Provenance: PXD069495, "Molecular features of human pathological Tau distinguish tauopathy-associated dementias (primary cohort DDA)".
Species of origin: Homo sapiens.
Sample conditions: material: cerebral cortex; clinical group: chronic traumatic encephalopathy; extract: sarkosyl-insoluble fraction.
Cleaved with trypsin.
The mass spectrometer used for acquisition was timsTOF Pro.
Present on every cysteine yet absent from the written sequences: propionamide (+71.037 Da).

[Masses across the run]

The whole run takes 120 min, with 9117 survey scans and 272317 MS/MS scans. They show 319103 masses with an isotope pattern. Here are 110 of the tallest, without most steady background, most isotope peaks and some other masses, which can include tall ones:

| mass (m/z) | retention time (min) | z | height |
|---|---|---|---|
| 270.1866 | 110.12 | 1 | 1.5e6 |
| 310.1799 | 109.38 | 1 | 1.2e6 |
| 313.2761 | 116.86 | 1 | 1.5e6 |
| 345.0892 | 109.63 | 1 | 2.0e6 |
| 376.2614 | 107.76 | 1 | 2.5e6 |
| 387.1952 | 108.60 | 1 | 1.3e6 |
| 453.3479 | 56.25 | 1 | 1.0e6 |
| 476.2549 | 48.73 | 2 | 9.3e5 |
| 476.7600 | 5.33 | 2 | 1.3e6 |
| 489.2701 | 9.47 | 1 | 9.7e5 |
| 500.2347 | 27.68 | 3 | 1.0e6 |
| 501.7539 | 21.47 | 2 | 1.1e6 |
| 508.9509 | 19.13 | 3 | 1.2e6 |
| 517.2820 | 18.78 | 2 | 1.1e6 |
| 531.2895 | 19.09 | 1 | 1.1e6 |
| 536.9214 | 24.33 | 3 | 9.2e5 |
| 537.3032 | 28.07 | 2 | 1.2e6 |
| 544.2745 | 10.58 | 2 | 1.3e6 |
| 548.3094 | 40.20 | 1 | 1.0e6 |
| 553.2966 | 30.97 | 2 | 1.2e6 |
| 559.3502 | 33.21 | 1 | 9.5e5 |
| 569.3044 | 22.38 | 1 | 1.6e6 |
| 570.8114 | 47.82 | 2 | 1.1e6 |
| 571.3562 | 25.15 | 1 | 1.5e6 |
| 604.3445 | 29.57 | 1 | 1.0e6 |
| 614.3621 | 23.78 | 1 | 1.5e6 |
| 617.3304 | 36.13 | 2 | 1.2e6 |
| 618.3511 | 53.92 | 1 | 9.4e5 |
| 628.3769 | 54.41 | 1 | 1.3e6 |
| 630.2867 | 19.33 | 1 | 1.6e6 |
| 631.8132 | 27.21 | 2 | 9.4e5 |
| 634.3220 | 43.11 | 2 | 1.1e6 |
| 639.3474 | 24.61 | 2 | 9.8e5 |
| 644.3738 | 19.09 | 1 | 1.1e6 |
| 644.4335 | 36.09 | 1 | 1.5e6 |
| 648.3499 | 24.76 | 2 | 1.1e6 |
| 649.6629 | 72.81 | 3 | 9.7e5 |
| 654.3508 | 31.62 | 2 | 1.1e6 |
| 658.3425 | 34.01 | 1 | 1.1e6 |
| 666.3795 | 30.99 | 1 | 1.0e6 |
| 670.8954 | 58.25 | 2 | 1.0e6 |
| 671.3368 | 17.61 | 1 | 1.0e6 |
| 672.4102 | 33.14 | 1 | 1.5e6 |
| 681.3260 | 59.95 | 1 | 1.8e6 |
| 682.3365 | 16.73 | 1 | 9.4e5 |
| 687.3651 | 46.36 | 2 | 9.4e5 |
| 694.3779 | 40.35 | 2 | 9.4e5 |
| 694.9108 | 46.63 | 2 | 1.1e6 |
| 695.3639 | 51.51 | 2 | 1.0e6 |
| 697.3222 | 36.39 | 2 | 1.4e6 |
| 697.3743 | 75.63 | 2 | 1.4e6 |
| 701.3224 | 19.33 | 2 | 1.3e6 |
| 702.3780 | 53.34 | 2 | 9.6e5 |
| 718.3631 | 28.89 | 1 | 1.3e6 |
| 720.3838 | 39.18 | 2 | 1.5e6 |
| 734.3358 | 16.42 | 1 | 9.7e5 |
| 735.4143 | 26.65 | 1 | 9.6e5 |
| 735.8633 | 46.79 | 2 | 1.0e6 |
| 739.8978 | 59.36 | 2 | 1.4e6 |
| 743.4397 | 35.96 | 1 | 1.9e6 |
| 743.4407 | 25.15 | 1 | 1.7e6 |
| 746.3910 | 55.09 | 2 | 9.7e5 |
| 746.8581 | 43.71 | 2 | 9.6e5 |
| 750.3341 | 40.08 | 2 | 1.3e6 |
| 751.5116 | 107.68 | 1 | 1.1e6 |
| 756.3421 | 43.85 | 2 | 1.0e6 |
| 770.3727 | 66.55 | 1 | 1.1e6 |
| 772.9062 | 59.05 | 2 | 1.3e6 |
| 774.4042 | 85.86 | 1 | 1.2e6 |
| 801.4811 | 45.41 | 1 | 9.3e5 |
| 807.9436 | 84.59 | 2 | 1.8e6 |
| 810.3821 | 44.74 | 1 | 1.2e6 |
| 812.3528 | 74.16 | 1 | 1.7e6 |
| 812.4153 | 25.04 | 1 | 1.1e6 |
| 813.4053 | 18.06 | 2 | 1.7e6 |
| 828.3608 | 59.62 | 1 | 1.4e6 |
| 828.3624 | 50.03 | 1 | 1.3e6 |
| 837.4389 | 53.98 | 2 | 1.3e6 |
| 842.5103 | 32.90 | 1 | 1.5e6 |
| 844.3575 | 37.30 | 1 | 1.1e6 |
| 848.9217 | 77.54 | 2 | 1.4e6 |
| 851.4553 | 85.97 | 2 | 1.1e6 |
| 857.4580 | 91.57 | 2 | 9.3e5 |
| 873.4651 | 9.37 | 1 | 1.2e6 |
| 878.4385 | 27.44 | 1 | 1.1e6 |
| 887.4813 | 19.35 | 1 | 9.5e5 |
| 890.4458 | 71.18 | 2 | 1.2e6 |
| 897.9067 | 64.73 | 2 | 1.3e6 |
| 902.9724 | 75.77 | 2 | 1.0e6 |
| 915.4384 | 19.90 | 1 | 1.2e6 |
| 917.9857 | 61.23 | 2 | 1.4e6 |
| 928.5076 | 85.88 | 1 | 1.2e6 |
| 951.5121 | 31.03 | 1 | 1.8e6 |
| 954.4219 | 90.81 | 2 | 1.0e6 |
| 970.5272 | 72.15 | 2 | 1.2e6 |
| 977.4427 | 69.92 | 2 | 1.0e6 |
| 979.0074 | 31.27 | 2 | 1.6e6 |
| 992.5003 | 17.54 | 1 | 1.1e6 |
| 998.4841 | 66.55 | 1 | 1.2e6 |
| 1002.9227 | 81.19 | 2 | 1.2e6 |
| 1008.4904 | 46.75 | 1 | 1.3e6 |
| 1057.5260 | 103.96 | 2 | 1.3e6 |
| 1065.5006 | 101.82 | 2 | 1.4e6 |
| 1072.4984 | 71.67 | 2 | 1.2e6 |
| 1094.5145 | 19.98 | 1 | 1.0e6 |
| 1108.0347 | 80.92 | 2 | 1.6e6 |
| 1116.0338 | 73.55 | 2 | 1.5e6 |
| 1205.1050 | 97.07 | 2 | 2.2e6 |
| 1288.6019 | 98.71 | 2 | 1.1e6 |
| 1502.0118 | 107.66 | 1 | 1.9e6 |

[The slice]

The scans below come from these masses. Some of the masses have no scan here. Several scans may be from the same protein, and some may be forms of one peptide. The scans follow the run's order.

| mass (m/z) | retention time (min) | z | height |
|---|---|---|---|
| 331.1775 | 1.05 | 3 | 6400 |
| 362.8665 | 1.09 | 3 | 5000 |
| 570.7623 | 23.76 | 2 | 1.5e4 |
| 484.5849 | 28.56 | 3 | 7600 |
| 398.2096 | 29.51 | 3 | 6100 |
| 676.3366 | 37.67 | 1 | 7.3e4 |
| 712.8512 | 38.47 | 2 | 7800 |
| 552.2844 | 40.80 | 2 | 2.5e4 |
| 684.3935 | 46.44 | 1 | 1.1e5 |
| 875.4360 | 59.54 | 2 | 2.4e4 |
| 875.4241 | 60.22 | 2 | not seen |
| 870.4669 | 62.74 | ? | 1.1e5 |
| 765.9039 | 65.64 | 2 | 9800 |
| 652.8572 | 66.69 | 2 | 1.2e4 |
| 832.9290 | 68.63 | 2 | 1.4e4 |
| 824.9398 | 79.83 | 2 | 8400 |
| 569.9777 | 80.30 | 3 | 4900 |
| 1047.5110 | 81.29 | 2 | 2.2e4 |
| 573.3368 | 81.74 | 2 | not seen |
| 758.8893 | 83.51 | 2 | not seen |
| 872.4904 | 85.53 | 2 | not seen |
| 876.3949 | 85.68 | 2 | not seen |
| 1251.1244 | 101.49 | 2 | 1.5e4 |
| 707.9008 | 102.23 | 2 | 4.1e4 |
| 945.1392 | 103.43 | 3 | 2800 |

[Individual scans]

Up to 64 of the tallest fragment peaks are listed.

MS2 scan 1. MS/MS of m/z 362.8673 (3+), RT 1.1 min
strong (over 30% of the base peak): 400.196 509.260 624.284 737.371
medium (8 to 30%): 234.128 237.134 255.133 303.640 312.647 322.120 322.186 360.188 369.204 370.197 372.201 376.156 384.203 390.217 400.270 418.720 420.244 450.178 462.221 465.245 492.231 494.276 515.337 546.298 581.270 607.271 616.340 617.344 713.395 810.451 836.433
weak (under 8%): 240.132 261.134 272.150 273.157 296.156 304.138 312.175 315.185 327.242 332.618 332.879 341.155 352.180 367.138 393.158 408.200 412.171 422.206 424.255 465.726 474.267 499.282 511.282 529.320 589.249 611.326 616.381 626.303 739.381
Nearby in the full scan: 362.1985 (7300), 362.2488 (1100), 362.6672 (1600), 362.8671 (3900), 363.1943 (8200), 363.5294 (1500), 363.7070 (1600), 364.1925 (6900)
Peak identities: {"int(HV)": 237.134, "y5^2": 255.133, "y6-H2O^2": 303.640, "y6-NH3^2": 304.138, "y6^2": 312.647, "y7-H2O^2": 360.188, "y4": 372.201, "y8^2": 418.720, "int(HVID)": 465.245, "y5-NH3": 492.231, "y5": 509.260, "y6": 624.284, "y7": 737.371, "y8": 836.433}
Candidate peptides:
#1 IHVIDHS(-h2o)GAR | fairly confident
From: Tubulin-folding cofactor B (TBCB, Q99426)

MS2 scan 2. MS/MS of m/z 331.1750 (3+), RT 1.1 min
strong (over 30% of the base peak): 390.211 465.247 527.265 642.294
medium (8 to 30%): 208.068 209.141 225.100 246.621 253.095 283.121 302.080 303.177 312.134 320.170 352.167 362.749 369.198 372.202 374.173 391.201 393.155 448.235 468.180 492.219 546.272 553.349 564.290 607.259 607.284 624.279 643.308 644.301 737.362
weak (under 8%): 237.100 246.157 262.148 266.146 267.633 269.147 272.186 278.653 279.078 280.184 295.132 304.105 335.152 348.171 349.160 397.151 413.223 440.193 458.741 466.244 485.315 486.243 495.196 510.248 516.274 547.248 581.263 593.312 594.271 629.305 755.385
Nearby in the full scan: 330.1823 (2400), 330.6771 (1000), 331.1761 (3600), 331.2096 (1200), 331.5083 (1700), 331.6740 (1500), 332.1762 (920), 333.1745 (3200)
Peak identities: {"a2": 209.141, "y2": 246.157, "y3": 303.177, "y4-H2O": 372.202, "y4": 390.211, "int(DHSG)": 397.151, "b4": 465.247, "y5-NH3": 510.248, "y5": 527.265, "y6-H2O": 624.279, "y6": 642.294, "y7-H2O": 737.362, "y7": 755.385}
Candidate peptides:
#1 HVIDHSGAR | confident
From: Tubulin-folding cofactor B (TBCB, Q99426)

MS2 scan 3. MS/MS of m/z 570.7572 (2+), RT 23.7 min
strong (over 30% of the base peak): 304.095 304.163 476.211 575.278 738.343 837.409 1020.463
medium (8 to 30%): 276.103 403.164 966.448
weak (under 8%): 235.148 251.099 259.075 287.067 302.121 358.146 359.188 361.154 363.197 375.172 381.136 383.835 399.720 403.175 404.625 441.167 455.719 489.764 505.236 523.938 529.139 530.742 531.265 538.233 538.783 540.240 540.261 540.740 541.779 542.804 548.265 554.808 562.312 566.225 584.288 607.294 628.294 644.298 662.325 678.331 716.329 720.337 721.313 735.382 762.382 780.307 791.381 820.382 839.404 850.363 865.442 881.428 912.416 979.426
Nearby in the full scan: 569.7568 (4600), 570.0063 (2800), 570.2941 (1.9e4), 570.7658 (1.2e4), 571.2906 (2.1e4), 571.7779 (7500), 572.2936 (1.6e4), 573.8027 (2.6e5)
Peak identities: {"a2": 276.103, "b2": 304.095, "y2": 304.163, "a3": 375.172, "b3": 403.164, "y4": 476.211, "a4": 538.233, "b4": 566.225, "y5": 575.278, "y6-H2O": 720.337, "y6-NH3": 721.313, "y6": 738.343, "y7-NH3": 820.382, "y7": 837.409, "y8": 966.448}
Candidate peptides:
#1 CEVYVGDER | confident
From: Cyclin-G-associated kinase (GAK, O14976)

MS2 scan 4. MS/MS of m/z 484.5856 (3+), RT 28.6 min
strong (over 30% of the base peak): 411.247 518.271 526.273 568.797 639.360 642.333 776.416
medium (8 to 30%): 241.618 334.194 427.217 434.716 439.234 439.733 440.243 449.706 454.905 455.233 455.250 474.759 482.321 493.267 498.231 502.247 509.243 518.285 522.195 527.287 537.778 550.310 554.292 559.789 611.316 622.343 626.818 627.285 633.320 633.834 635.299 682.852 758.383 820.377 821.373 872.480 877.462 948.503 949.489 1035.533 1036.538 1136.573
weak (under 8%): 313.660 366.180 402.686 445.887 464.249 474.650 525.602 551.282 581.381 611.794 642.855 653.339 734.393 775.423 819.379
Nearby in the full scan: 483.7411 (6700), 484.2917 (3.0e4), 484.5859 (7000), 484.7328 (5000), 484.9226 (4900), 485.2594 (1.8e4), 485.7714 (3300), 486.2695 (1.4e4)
Peak identities: {"int(HLD)": 366.180, "y3": 411.247, "y7^2": 439.234, "y8^2": 474.759, "y4-NH3": 509.243, "y9^2": 518.271, "y4": 526.273, "y10-H2O^2": 559.789, "y10^2": 568.797, "y5-NH3": 622.343, "y11-H2O^2": 633.320, "y5": 639.360, "y11^2": 642.333, "y6": 776.416, "y7": 877.462, "y8": 948.503, "y9": 1035.533, "y9 M+1": 1036.538, "y10": 1136.573}
Candidate peptides:
#1 APFTSATHLDHVR | confident
From: Brefeldin A-inhibited guanine nucleotide-exchange protein 2 (ARFGEF2, Q9Y6D5)

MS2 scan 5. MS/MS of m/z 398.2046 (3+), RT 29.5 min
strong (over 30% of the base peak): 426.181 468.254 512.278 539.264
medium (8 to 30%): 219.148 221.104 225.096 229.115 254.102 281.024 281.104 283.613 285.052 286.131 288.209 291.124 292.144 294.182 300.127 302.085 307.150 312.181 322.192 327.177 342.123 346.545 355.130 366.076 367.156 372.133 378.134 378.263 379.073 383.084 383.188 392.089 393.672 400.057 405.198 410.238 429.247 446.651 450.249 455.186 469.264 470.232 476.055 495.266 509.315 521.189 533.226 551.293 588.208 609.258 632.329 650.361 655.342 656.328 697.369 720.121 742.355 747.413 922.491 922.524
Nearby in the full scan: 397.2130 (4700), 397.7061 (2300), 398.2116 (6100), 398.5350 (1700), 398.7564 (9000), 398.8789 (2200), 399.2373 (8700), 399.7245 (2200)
Peak identities: {"b4": 426.181, "y4-H2O": 450.249, "y4": 468.254, "b5": 539.264}
Candidate peptides:
#1 CPPGIWPSHK | fairly confident
From: Cyclin-G-associated kinase (GAK, O14976)

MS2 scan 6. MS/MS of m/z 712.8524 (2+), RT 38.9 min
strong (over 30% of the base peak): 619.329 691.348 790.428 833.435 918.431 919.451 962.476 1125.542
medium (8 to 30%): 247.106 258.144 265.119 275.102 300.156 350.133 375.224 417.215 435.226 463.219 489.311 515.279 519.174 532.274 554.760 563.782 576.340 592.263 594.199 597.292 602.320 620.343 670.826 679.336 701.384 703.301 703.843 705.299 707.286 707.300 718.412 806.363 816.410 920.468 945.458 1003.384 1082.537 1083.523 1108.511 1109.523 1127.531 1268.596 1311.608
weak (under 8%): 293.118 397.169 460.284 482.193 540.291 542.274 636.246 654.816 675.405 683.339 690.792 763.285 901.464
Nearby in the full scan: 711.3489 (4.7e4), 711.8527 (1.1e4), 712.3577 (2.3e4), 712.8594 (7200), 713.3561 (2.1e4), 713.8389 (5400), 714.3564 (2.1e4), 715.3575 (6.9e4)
Peak identities: {"y2-H2O": 258.144, "b3": 300.156, "int(GEY)": 350.133, "y3": 375.224, "y7^2": 417.215, "a4": 435.226, "b4": 463.219, "y4-NH3": 515.279, "y9-NH3^2": 554.760, "b5": 592.263, "y5-NH3": 602.320, "y6-NH3": 701.384, "parent-H2O^2": 703.843, "b6": 707.286, "y6": 718.412, "b7": 806.363, "y7-NH3": 816.410, "y7": 833.435, "y8-NH3": 945.458, "y8": 962.476, "y9-NH3": 1108.511, "y9": 1125.542, "y11": 1311.608}
Candidate peptides:
#1 LGEYEDVSR(cit)VEK | fairly confident
From: Tubulin-folding cofactor B (TBCB, Q99426)

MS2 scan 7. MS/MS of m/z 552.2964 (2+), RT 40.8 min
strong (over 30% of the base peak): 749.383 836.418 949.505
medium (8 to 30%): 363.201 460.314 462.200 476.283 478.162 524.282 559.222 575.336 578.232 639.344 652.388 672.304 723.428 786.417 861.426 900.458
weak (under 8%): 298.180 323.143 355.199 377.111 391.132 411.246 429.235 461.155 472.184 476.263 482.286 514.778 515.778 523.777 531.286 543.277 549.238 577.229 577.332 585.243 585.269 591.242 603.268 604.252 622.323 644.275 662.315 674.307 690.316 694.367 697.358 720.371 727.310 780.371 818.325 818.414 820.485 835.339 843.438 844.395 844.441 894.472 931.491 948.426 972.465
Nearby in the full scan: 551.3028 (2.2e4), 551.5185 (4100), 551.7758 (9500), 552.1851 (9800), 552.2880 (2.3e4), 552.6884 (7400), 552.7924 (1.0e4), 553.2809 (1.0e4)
Peak identities: {"b4": 355.199, "int(SCD)": 377.111, "int(CDT)": 391.132, "int(DTVL)": 429.235, "y4": 460.314, "int(SCDT)": 478.162, "y9-H2O^2": 514.778, "y9^2": 523.777, "parent-H2O^2": 543.277, "y5": 575.336, "b6": 644.275, "b7-H2O": 727.310, "y6": 749.383, "y7-H2O": 818.414, "y7": 836.418, "b8": 844.395, "y8-H2O": 931.491, "y8": 949.505}
Candidate peptides:
#1 GPLSCDTVLK | confident
From: Cyclin-G-associated kinase (GAK, O14976)

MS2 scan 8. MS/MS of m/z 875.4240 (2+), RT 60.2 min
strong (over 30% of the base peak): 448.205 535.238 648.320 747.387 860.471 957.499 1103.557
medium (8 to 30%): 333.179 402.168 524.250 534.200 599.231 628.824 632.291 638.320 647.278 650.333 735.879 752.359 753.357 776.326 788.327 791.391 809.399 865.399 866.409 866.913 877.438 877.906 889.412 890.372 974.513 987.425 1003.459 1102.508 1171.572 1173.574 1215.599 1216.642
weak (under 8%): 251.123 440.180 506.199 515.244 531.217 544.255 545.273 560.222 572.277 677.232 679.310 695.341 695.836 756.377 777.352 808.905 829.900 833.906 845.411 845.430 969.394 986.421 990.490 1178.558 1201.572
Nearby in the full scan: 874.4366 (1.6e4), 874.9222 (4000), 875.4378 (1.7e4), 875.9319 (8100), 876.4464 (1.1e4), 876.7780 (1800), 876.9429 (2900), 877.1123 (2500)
Peak identities: {"y3": 333.179, "y4": 448.205, "a5": 506.199, "b5": 534.200, "y5": 535.238, "b6": 647.278, "y6": 648.320, "y12^2": 695.836, "y7": 747.387, "b7": 776.326, "y8": 860.471, "parent-H2O^2": 866.409, "parent-NH3^2": 866.913, "b8": 890.372, "y9-NH3": 957.499, "y9": 974.513, "b9-NH3": 986.421, "b9": 1003.459, "b10": 1102.508, "y10": 1103.557, "b11": 1215.599, "y11": 1216.642}
Candidate peptides:
#1 SGTNCLENLVISN(deam)GEK | confident
From: Brefeldin A-inhibited guanine nucleotide-exchange protein 2 (ARFGEF2, Q9Y6D5)

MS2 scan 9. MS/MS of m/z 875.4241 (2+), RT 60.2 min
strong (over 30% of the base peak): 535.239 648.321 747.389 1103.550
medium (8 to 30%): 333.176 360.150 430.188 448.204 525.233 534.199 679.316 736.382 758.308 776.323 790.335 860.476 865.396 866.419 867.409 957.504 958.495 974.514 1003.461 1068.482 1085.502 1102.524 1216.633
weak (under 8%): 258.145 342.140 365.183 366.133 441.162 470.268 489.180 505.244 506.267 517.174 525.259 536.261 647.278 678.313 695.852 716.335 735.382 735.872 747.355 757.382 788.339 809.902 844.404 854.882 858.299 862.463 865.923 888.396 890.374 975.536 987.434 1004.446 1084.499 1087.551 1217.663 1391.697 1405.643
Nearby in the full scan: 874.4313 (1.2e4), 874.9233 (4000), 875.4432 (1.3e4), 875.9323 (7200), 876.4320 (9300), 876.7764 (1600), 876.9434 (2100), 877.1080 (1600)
The same precursor as scan 8 and at about the same time. Shared peaks include that scan's y5, y6, y7, y8, y9, y10, y11 and y12^2.
Peak identities: {"y2-H2O": 258.145, "y3": 333.176, "b4-H2O": 342.140, "b4": 360.150, "y4-H2O": 430.188, "y4": 448.204, "b5-NH3": 517.174, "b5": 534.199, "y5": 535.239, "b6": 647.278, "y6": 648.321, "y12^2": 695.852, "y7": 747.389, "b7-H2O": 758.308, "b7": 776.323, "y8": 860.476, "parent-H2O^2": 866.419, "b8": 890.374, "y9-NH3": 957.504, "y9": 974.514, "b9": 1003.461, "b10-H2O": 1084.499, "b10-NH3": 1085.502, "b10": 1102.524, "y10": 1103.550, "y11": 1216.633}
Candidate peptides:
#1 SGTNCLENLVISN(deam)GEK | confident
From: Brefeldin A-inhibited guanine nucleotide-exchange protein 2 (ARFGEF2, Q9Y6D5)

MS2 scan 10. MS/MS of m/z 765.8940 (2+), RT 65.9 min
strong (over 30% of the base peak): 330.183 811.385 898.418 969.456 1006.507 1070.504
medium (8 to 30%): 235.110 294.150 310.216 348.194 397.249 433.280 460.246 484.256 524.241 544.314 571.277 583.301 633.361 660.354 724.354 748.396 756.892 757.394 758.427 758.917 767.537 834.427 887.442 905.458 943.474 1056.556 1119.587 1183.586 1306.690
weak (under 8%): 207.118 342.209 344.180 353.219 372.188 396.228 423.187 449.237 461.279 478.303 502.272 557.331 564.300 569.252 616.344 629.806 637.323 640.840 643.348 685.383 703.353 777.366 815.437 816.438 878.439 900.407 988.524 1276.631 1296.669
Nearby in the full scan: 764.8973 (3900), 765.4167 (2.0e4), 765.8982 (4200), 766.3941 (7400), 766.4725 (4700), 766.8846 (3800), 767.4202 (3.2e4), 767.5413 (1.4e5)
Peak identities: {"b2": 235.110, "y2": 294.150, "b3-H2O": 330.183, "int(ITE)": 344.180, "b3": 348.194, "y3": 423.187, "a4": 433.280, "b4": 461.279, "y4": 524.241, "b5-H2O": 544.314, "y11-H2O^2": 583.301, "b6": 633.361, "y5": 637.323, "y6-CH4SO": 660.354, "y6": 724.354, "parent-H2O^2": 756.892, "parent-H2O^2 M+1": 757.394, "y7": 811.385, "y8": 898.418, "y9-CH4SO": 905.458, "y9": 969.456, "y10-CH4SO": 1006.507, "y10": 1070.504, "y11-CH4SO": 1119.587, "y11": 1183.586, "y12": 1296.669}
Candidate peptides:
#1 FSLLTASSSITEM(ox)K | confident
From: Brefeldin A-inhibited guanine nucleotide-exchange protein 2 (ARFGEF2, Q9Y6D5)

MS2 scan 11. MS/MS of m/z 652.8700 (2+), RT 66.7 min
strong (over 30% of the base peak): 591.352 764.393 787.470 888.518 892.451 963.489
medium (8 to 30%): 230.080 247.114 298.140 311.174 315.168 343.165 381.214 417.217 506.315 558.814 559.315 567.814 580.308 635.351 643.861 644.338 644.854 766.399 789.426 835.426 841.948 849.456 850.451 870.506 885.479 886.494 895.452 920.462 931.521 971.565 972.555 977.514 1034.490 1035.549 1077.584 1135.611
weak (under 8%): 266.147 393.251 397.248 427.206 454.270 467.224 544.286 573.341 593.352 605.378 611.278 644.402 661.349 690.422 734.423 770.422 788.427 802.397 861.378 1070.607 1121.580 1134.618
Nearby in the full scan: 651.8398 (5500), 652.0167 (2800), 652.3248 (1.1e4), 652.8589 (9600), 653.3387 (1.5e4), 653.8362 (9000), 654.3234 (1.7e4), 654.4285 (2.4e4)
Peak identities: {"y3": 381.214, "b4": 417.217, "y10-H2O^2": 558.814, "y10^2": 567.814, "y5-H2O": 573.341, "y5": 591.352, "parent-H2O^2": 643.861, "y6": 690.422, "y7": 787.470, "y8-H2O": 870.506, "y8": 888.518, "y9": 1035.549, "y10": 1134.618, "y10 M+1": 1135.611}
Candidate peptides:
#1 AVVM(ox)TPVPLFSK | confident
From: Cyclin-G-associated kinase (GAK, O14976)

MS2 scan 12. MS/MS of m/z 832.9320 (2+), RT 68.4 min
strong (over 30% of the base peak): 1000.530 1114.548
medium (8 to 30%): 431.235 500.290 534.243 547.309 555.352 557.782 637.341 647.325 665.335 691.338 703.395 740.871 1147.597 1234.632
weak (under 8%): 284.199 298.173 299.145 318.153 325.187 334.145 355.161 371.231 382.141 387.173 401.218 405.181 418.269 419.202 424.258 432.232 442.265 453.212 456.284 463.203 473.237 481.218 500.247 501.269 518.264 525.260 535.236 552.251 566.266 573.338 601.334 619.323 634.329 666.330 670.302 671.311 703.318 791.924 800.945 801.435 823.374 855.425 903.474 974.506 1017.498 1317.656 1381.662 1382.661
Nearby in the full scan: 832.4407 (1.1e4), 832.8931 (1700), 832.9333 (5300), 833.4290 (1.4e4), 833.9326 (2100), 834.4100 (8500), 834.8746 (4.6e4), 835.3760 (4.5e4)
Peak identities: {"b3": 284.199, "int(VM(ox)S)": 334.145, "int(PAEG)": 355.161, "int(M(ox)SF)": 382.141, "int(AVM(ox)S)": 405.181, "y4": 418.269, "b4": 431.235, "b5-H2O": 500.247, "b5": 518.264, "y5": 547.309, "b6-CH4SO": 601.334, "a6": 637.341, "b6-H2O": 647.325, "b6": 665.335, "y13^2": 691.338, "y7": 703.395, "y14^2": 740.871, "y9": 903.474, "y10": 1000.530, "y11": 1147.597, "y12": 1234.632, "y13": 1381.662, "y13 M+1": 1382.661}
Candidate peptides:
#1 IAVM(ox)SFPAEGVESALK | confident
From: Cyclin-G-associated kinase (GAK, O14976)

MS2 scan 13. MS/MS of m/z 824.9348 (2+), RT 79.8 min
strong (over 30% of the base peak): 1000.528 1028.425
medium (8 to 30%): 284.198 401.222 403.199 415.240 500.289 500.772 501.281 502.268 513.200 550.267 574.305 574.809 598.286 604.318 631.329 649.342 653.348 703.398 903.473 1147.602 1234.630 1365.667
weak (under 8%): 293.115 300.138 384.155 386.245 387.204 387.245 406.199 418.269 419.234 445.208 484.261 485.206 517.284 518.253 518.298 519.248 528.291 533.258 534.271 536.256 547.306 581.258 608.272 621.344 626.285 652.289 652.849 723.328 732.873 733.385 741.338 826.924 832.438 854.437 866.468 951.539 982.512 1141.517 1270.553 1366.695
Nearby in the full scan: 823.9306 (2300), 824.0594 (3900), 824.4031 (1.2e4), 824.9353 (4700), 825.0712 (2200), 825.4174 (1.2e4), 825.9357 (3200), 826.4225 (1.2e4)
Relative to scan 12, this peptide measures about 15.99 Da lighter. Shared peaks include scan 12's b3, y4, y5, y7, y9, y10, y11 and y12. Shifted by that mass, divided by the ion's charge: that scan's b4 to 415.240, b5 to 502.268, b6 to 649.342, y13 to 1365.667, y14^2 to 732.873.
Peak identities: {"b3": 284.198, "a4": 387.245, "int(SFPA)": 403.199, "b4": 415.240, "y4": 418.269, "int(FPAE)": 445.208, "b5-H2O": 484.261, "y10^2": 500.772, "b5": 502.268, "y5": 547.306, "y11^2": 574.305, "y11^2 M+1": 574.809, "a6": 621.344, "b6-H2O": 631.329, "b6": 649.342, "y7": 703.398, "y14^2": 732.873, "y8": 832.438, "y9": 903.473, "y10-H2O": 982.512, "y10": 1000.528, "y11": 1147.602, "y12": 1234.630, "y13": 1365.667}
Candidate peptides:
#1 IAVMSFPAEGVESALK | confident
From: Cyclin-G-associated kinase (GAK, O14976)

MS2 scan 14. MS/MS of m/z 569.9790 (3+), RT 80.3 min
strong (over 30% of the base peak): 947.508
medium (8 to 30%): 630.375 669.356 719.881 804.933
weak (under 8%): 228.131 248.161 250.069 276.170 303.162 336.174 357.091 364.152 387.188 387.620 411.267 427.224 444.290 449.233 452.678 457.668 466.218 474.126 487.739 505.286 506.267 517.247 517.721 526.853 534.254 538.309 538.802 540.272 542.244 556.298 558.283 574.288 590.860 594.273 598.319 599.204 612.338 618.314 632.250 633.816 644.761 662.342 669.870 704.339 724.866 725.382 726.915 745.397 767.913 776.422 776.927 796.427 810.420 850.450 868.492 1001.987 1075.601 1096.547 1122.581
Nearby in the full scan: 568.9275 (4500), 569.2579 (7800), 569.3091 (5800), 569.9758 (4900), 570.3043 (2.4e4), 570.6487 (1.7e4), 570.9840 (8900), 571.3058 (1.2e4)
Peak identities: {"int(FK)": 276.170, "int(TDF)": 364.152, "int(GLTD)": 387.188, "y4": 444.290, "y9^2": 538.309, "y5": 630.375, "y11^2": 669.356, "y12^2": 719.881, "y13-NH3^2": 767.913, "y13^2": 776.422, "y14-NH3^2": 796.427, "y14^2": 804.933, "y7": 850.450, "y8": 947.508, "y9": 1075.601}
Candidate peptides:
#1 VGLTDFKPGYWIGVR | confident
From: Tubulin-folding cofactor B (TBCB, Q99426)

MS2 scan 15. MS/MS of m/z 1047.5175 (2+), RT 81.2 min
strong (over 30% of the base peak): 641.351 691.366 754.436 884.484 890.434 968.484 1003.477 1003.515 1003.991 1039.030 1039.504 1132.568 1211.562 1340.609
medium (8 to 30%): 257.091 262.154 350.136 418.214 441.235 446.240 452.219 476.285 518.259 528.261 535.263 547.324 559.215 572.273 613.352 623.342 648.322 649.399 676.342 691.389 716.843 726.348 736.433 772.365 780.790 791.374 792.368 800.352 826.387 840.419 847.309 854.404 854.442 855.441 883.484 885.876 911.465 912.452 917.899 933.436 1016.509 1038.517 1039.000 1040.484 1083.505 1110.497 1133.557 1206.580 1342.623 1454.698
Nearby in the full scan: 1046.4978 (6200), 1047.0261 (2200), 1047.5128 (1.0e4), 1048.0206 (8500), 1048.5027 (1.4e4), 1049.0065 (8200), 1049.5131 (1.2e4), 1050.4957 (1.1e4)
Peak identities: {"y2": 262.154, "int(PITE)": 441.235, "y4": 476.285, "b5": 528.261, "y5": 547.324, "a6": 613.352, "b6-H2O": 623.342, "b6": 641.351, "y7": 691.366, "b7-H2O": 736.433, "b7": 754.436, "y8": 854.442, "b8": 883.484, "y17-NH3^2": 890.434, "y9": 911.465, "y10": 968.484, "y19^2": 1003.991, "parent-H2O^2": 1038.517, "parent-NH3^2": 1039.000, "y11": 1083.505, "y12": 1211.562, "y13": 1340.609}
Candidate peptides:
#1 SPITELLEQN(deam)GGYGSATLSR | confident
From: Cyclin-G-associated kinase (GAK, O14976)

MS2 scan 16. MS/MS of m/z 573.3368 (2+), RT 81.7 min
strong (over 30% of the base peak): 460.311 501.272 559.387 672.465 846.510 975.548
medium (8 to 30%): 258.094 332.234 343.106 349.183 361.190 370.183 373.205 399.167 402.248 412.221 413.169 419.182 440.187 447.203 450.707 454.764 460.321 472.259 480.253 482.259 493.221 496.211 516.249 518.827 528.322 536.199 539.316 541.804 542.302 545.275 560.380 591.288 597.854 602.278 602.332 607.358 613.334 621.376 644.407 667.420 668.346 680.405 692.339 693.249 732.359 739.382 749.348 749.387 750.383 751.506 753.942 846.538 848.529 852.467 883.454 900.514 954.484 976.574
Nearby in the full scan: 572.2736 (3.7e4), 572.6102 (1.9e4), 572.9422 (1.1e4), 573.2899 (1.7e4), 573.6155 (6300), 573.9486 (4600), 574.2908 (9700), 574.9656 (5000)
Peak identities: {"y4": 460.311, "int(ECLV)": 516.249, "y5": 559.387, "b6-H2O": 668.346, "y6": 672.465, "y7": 846.510, "y8": 975.548}
Candidate peptides:
#1 GLECLVSILK | confident
From: Brefeldin A-inhibited guanine nucleotide-exchange protein 2 (ARFGEF2, Q9Y6D5) (or a close relative)

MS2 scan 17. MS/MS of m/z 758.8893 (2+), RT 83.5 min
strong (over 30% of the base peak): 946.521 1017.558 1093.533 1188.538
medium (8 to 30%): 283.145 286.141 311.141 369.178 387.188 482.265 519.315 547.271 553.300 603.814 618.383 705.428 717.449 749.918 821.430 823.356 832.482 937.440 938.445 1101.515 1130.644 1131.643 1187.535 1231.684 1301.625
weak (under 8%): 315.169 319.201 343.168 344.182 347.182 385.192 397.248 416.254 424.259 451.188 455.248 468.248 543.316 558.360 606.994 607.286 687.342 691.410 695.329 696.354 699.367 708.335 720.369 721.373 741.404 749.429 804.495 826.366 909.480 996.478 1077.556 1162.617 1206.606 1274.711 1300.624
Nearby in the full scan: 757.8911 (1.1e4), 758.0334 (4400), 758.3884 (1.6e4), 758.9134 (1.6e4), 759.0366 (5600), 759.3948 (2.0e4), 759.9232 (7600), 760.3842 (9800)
Peak identities: {"a2": 283.145, "b2": 311.141, "y9^2": 547.271, "y10^2": 603.814, "y5": 607.286, "y6": 720.369, "y8": 996.478, "y9": 1093.533, "y10": 1206.606}
Candidate peptides:
#1 YFLPFELACQSK | fairly confident
From: Brefeldin A-inhibited guanine nucleotide-exchange protein 2 (ARFGEF2, Q9Y6D5) (or a close relative)
Probable second peptide in the scan: GVETIANDVVSLATK (2+, m/z 758.92): b3 286.141, b4 387.188, y5 519.315, y6 618.383, y7 717.449, y8 832.482, y9 946.521, y10 1017.558, y11 1130.644, y12 1231.684

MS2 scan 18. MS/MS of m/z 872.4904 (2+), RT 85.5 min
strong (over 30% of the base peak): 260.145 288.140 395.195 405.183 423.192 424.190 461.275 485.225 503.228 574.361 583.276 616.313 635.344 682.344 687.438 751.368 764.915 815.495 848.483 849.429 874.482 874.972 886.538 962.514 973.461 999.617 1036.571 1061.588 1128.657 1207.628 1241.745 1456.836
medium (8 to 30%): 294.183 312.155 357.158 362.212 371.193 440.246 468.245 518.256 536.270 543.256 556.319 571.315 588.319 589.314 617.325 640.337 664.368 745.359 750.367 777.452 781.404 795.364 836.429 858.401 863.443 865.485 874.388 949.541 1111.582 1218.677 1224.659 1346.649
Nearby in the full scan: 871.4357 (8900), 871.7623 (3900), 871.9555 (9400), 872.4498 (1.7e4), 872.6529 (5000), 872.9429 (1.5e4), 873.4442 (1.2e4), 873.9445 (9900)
Peak identities: {"a2": 260.145, "b2": 288.140, "b3-H2O": 357.158, "int(QLE)": 371.193, "y5": 461.275, "b4-H2O": 485.225, "b4": 503.228, "y11-NH3^2": 556.319, "y6": 574.361, "a5": 588.319, "b5": 616.313, "y7": 687.438, "b6": 745.359, "y8": 815.495, "y9": 886.538, "y10": 999.617, "y11": 1128.657, "y12": 1241.745, "y14": 1456.836}
Candidate peptides:
#1 CISQLELAQLIGTGVK | confident
From: Brefeldin A-inhibited guanine nucleotide-exchange protein 2 (ARFGEF2, Q9Y6D5) (or a close relative)

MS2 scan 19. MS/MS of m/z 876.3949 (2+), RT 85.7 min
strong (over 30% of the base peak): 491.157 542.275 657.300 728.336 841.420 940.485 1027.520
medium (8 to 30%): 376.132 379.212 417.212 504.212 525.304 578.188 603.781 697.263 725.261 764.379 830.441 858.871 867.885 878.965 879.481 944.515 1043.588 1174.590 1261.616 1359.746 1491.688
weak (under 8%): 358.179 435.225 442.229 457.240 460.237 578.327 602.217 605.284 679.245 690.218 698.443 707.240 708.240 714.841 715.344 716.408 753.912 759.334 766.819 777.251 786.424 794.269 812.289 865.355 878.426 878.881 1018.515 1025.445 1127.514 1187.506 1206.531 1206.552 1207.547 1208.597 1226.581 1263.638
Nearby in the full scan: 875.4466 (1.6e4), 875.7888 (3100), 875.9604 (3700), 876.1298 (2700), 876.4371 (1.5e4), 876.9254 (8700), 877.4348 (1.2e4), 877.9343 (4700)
Peak identities: {"b3": 376.132, "y3": 379.212, "b4": 491.157, "y4": 542.275, "b5": 578.188, "y5": 657.300, "a6": 697.263, "b6-H2O": 707.240, "b6-NH3": 708.240, "b6": 725.261, "y6": 728.336, "b7-H2O": 794.269, "b7": 812.289, "y7": 841.420, "parent-NH3^2": 867.885, "y8": 940.485, "y9": 1027.520, "y10": 1174.590, "y11": 1261.616}
Candidate peptides:
#1 CSNDSFSVIADYFGR | confident
From: Vacuolar protein sorting-associated protein 11 homolog (VPS11, Q9H270)

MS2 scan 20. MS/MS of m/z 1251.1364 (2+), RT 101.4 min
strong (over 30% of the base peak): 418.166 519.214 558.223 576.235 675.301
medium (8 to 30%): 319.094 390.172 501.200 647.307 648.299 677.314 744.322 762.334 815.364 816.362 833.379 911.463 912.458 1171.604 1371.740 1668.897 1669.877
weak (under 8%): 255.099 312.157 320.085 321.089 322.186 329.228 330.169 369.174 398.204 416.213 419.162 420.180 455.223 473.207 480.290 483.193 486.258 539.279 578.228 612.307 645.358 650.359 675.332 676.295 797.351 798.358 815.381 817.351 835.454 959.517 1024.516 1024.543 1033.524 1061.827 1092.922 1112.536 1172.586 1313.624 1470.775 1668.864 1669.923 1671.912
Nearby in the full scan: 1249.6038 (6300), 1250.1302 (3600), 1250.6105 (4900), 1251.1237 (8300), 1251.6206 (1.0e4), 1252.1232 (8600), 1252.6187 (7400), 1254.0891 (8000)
Peak identities: {"b2-CH4SO": 255.099, "int(EVT-H2O)": 312.157, "b2": 319.094, "y2": 322.186, "int(EVT)": 330.169, "a3": 390.172, "int(SLNT)": 416.213, "b3": 418.166, "b4-H2O": 501.200, "b4": 519.214, "b5-H2O": 558.223, "b5": 576.235, "int(PTVTVF)": 645.358, "a6": 647.307, "y5": 650.359, "b6": 675.301, "b7-H2O": 744.322, "b7": 762.334, "b8-H2O": 815.364, "b8": 833.379, "y8": 911.463, "y8 M+1": 912.458, "y9": 1024.543, "b11-H2O": 1112.536, "y10": 1171.604, "y12": 1371.740, "y13": 1470.775, "y15": 1668.897}
Candidate peptides:
#1 (ac)-M(ox)EVTGVSAPTVTVFISSSLNTFR | confident
From: Tubulin-folding cofactor B (TBCB, Q99426)

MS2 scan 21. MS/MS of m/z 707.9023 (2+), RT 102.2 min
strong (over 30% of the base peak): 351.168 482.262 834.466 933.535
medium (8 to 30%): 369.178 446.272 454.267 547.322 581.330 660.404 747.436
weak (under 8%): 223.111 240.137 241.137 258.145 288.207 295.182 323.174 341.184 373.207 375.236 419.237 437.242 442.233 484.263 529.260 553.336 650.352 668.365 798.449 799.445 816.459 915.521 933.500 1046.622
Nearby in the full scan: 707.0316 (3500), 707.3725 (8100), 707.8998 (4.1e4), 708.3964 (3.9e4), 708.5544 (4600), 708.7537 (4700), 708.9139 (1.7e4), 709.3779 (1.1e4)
Peak identities: nothing assigned
Candidate peptides: not identified

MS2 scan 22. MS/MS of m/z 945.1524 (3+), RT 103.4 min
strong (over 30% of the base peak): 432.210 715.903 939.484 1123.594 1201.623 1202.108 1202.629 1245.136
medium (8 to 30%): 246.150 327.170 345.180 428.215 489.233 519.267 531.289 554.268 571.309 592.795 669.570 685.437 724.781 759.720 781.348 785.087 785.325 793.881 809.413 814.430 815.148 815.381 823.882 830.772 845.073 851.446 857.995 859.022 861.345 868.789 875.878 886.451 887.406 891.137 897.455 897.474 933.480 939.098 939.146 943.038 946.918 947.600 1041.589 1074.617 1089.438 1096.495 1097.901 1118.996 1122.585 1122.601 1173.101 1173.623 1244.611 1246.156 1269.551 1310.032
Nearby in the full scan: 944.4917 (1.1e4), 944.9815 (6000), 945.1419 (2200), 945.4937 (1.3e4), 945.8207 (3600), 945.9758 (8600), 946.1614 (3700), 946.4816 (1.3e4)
Peak identities: {"b4-H2O": 327.170, "b4": 345.180, "int(AQEV)": 428.215, "b5": 432.210, "b6": 489.233, "y13^2": 715.903, "b17-NH3^2": 815.381, "b17^2": 823.882, "parent-H2O^3": 939.146, "parent-NH3^3": 939.484, "y10": 1074.617, "y21^2": 1122.585, "y22^2": 1173.101, "y23^2": 1201.623, "y24^2": 1245.136}
Candidate peptides:
#1 GSSLSGTDDGAQEVVKDILEDVVTSAIK | fairly confident
From: Brefeldin A-inhibited guanine nucleotide-exchange protein 2 (ARFGEF2, Q9Y6D5)

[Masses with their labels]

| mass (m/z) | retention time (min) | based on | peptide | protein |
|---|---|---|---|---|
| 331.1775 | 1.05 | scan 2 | HVIDHSGAR | TBCB |
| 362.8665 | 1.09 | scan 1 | IHVIDHS(-h2o)GAR | TBCB |
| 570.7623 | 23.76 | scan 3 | CEVYVGDER | GAK |
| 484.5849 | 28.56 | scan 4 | APFTSATHLDHVR | ARFGEF2 |
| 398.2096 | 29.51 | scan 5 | CPPGIWPSHK | GAK |
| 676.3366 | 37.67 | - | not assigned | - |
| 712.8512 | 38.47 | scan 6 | LGEYEDVSR(cit)VEK | TBCB |
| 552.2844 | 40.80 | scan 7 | GPLSCDTVLK | GAK |
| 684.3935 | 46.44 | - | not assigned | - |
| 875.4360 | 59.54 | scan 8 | SGTNCLENLVISN(deam)GEK | ARFGEF2 |
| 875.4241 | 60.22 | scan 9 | SGTNCLENLVISN(deam)GEK | ARFGEF2 |
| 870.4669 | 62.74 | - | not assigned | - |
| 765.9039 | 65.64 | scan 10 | FSLLTASSSITEM(ox)K | ARFGEF2 |
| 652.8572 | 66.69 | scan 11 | AVVM(ox)TPVPLFSK | GAK |
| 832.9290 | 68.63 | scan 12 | IAVM(ox)SFPAEGVESALK | GAK |
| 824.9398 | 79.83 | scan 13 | IAVMSFPAEGVESALK | GAK |
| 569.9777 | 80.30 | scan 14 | VGLTDFKPGYWIGVR | TBCB |
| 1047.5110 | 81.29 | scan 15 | SPITELLEQN(deam)GGYGSATLSR | GAK |
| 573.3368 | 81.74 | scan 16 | GLECLVSILK | ARFGEF2 (or a close relative) |
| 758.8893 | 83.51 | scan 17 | YFLPFELACQSK | ARFGEF2 (or a close relative) |
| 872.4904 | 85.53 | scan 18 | CISQLELAQLIGTGVK | ARFGEF2 (or a close relative) |
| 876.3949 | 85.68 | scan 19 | CSNDSFSVIADYFGR | VPS11 |
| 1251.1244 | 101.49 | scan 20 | (ac)-M(ox)EVTGVSAPTVTVFISSSLNTFR | TBCB |
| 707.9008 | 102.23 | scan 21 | not assigned | - |
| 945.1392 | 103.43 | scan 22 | GSSLSGTDDGAQEVVKDILEDVVTSAIK | ARFGEF2 |

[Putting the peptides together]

- Scans 1, 2, 6, 14 and 20: 5 peptides of Tubulin-folding cofactor B (TBCB, Q99426). These scans cover residues 1-23, 85-106 and 182-196 of its 244 residues.
- Scans 3, 5, 7, 11, 12, 13 and 15: 6 peptides of Cyclin-G-associated kinase (GAK, O14976). These scans cover residues 141-150, 326-345, 417-432, 544-553, 579-590 and 599-607 of its 1311 residues.
- Scans 4, 8, 9, 10, 16, 17, 18 and 22: 7 peptides of Brefeldin A-inhibited guanine nucleotide-exchange protein 2 (ARFGEF2, Q9Y6D5). These scans cover residues 68-79, 275-302, 563-572, 879-891, 951-964, 995-1010 and 1446-1461 of its 1785 residues. 3 of the peptides could also come from a close relative.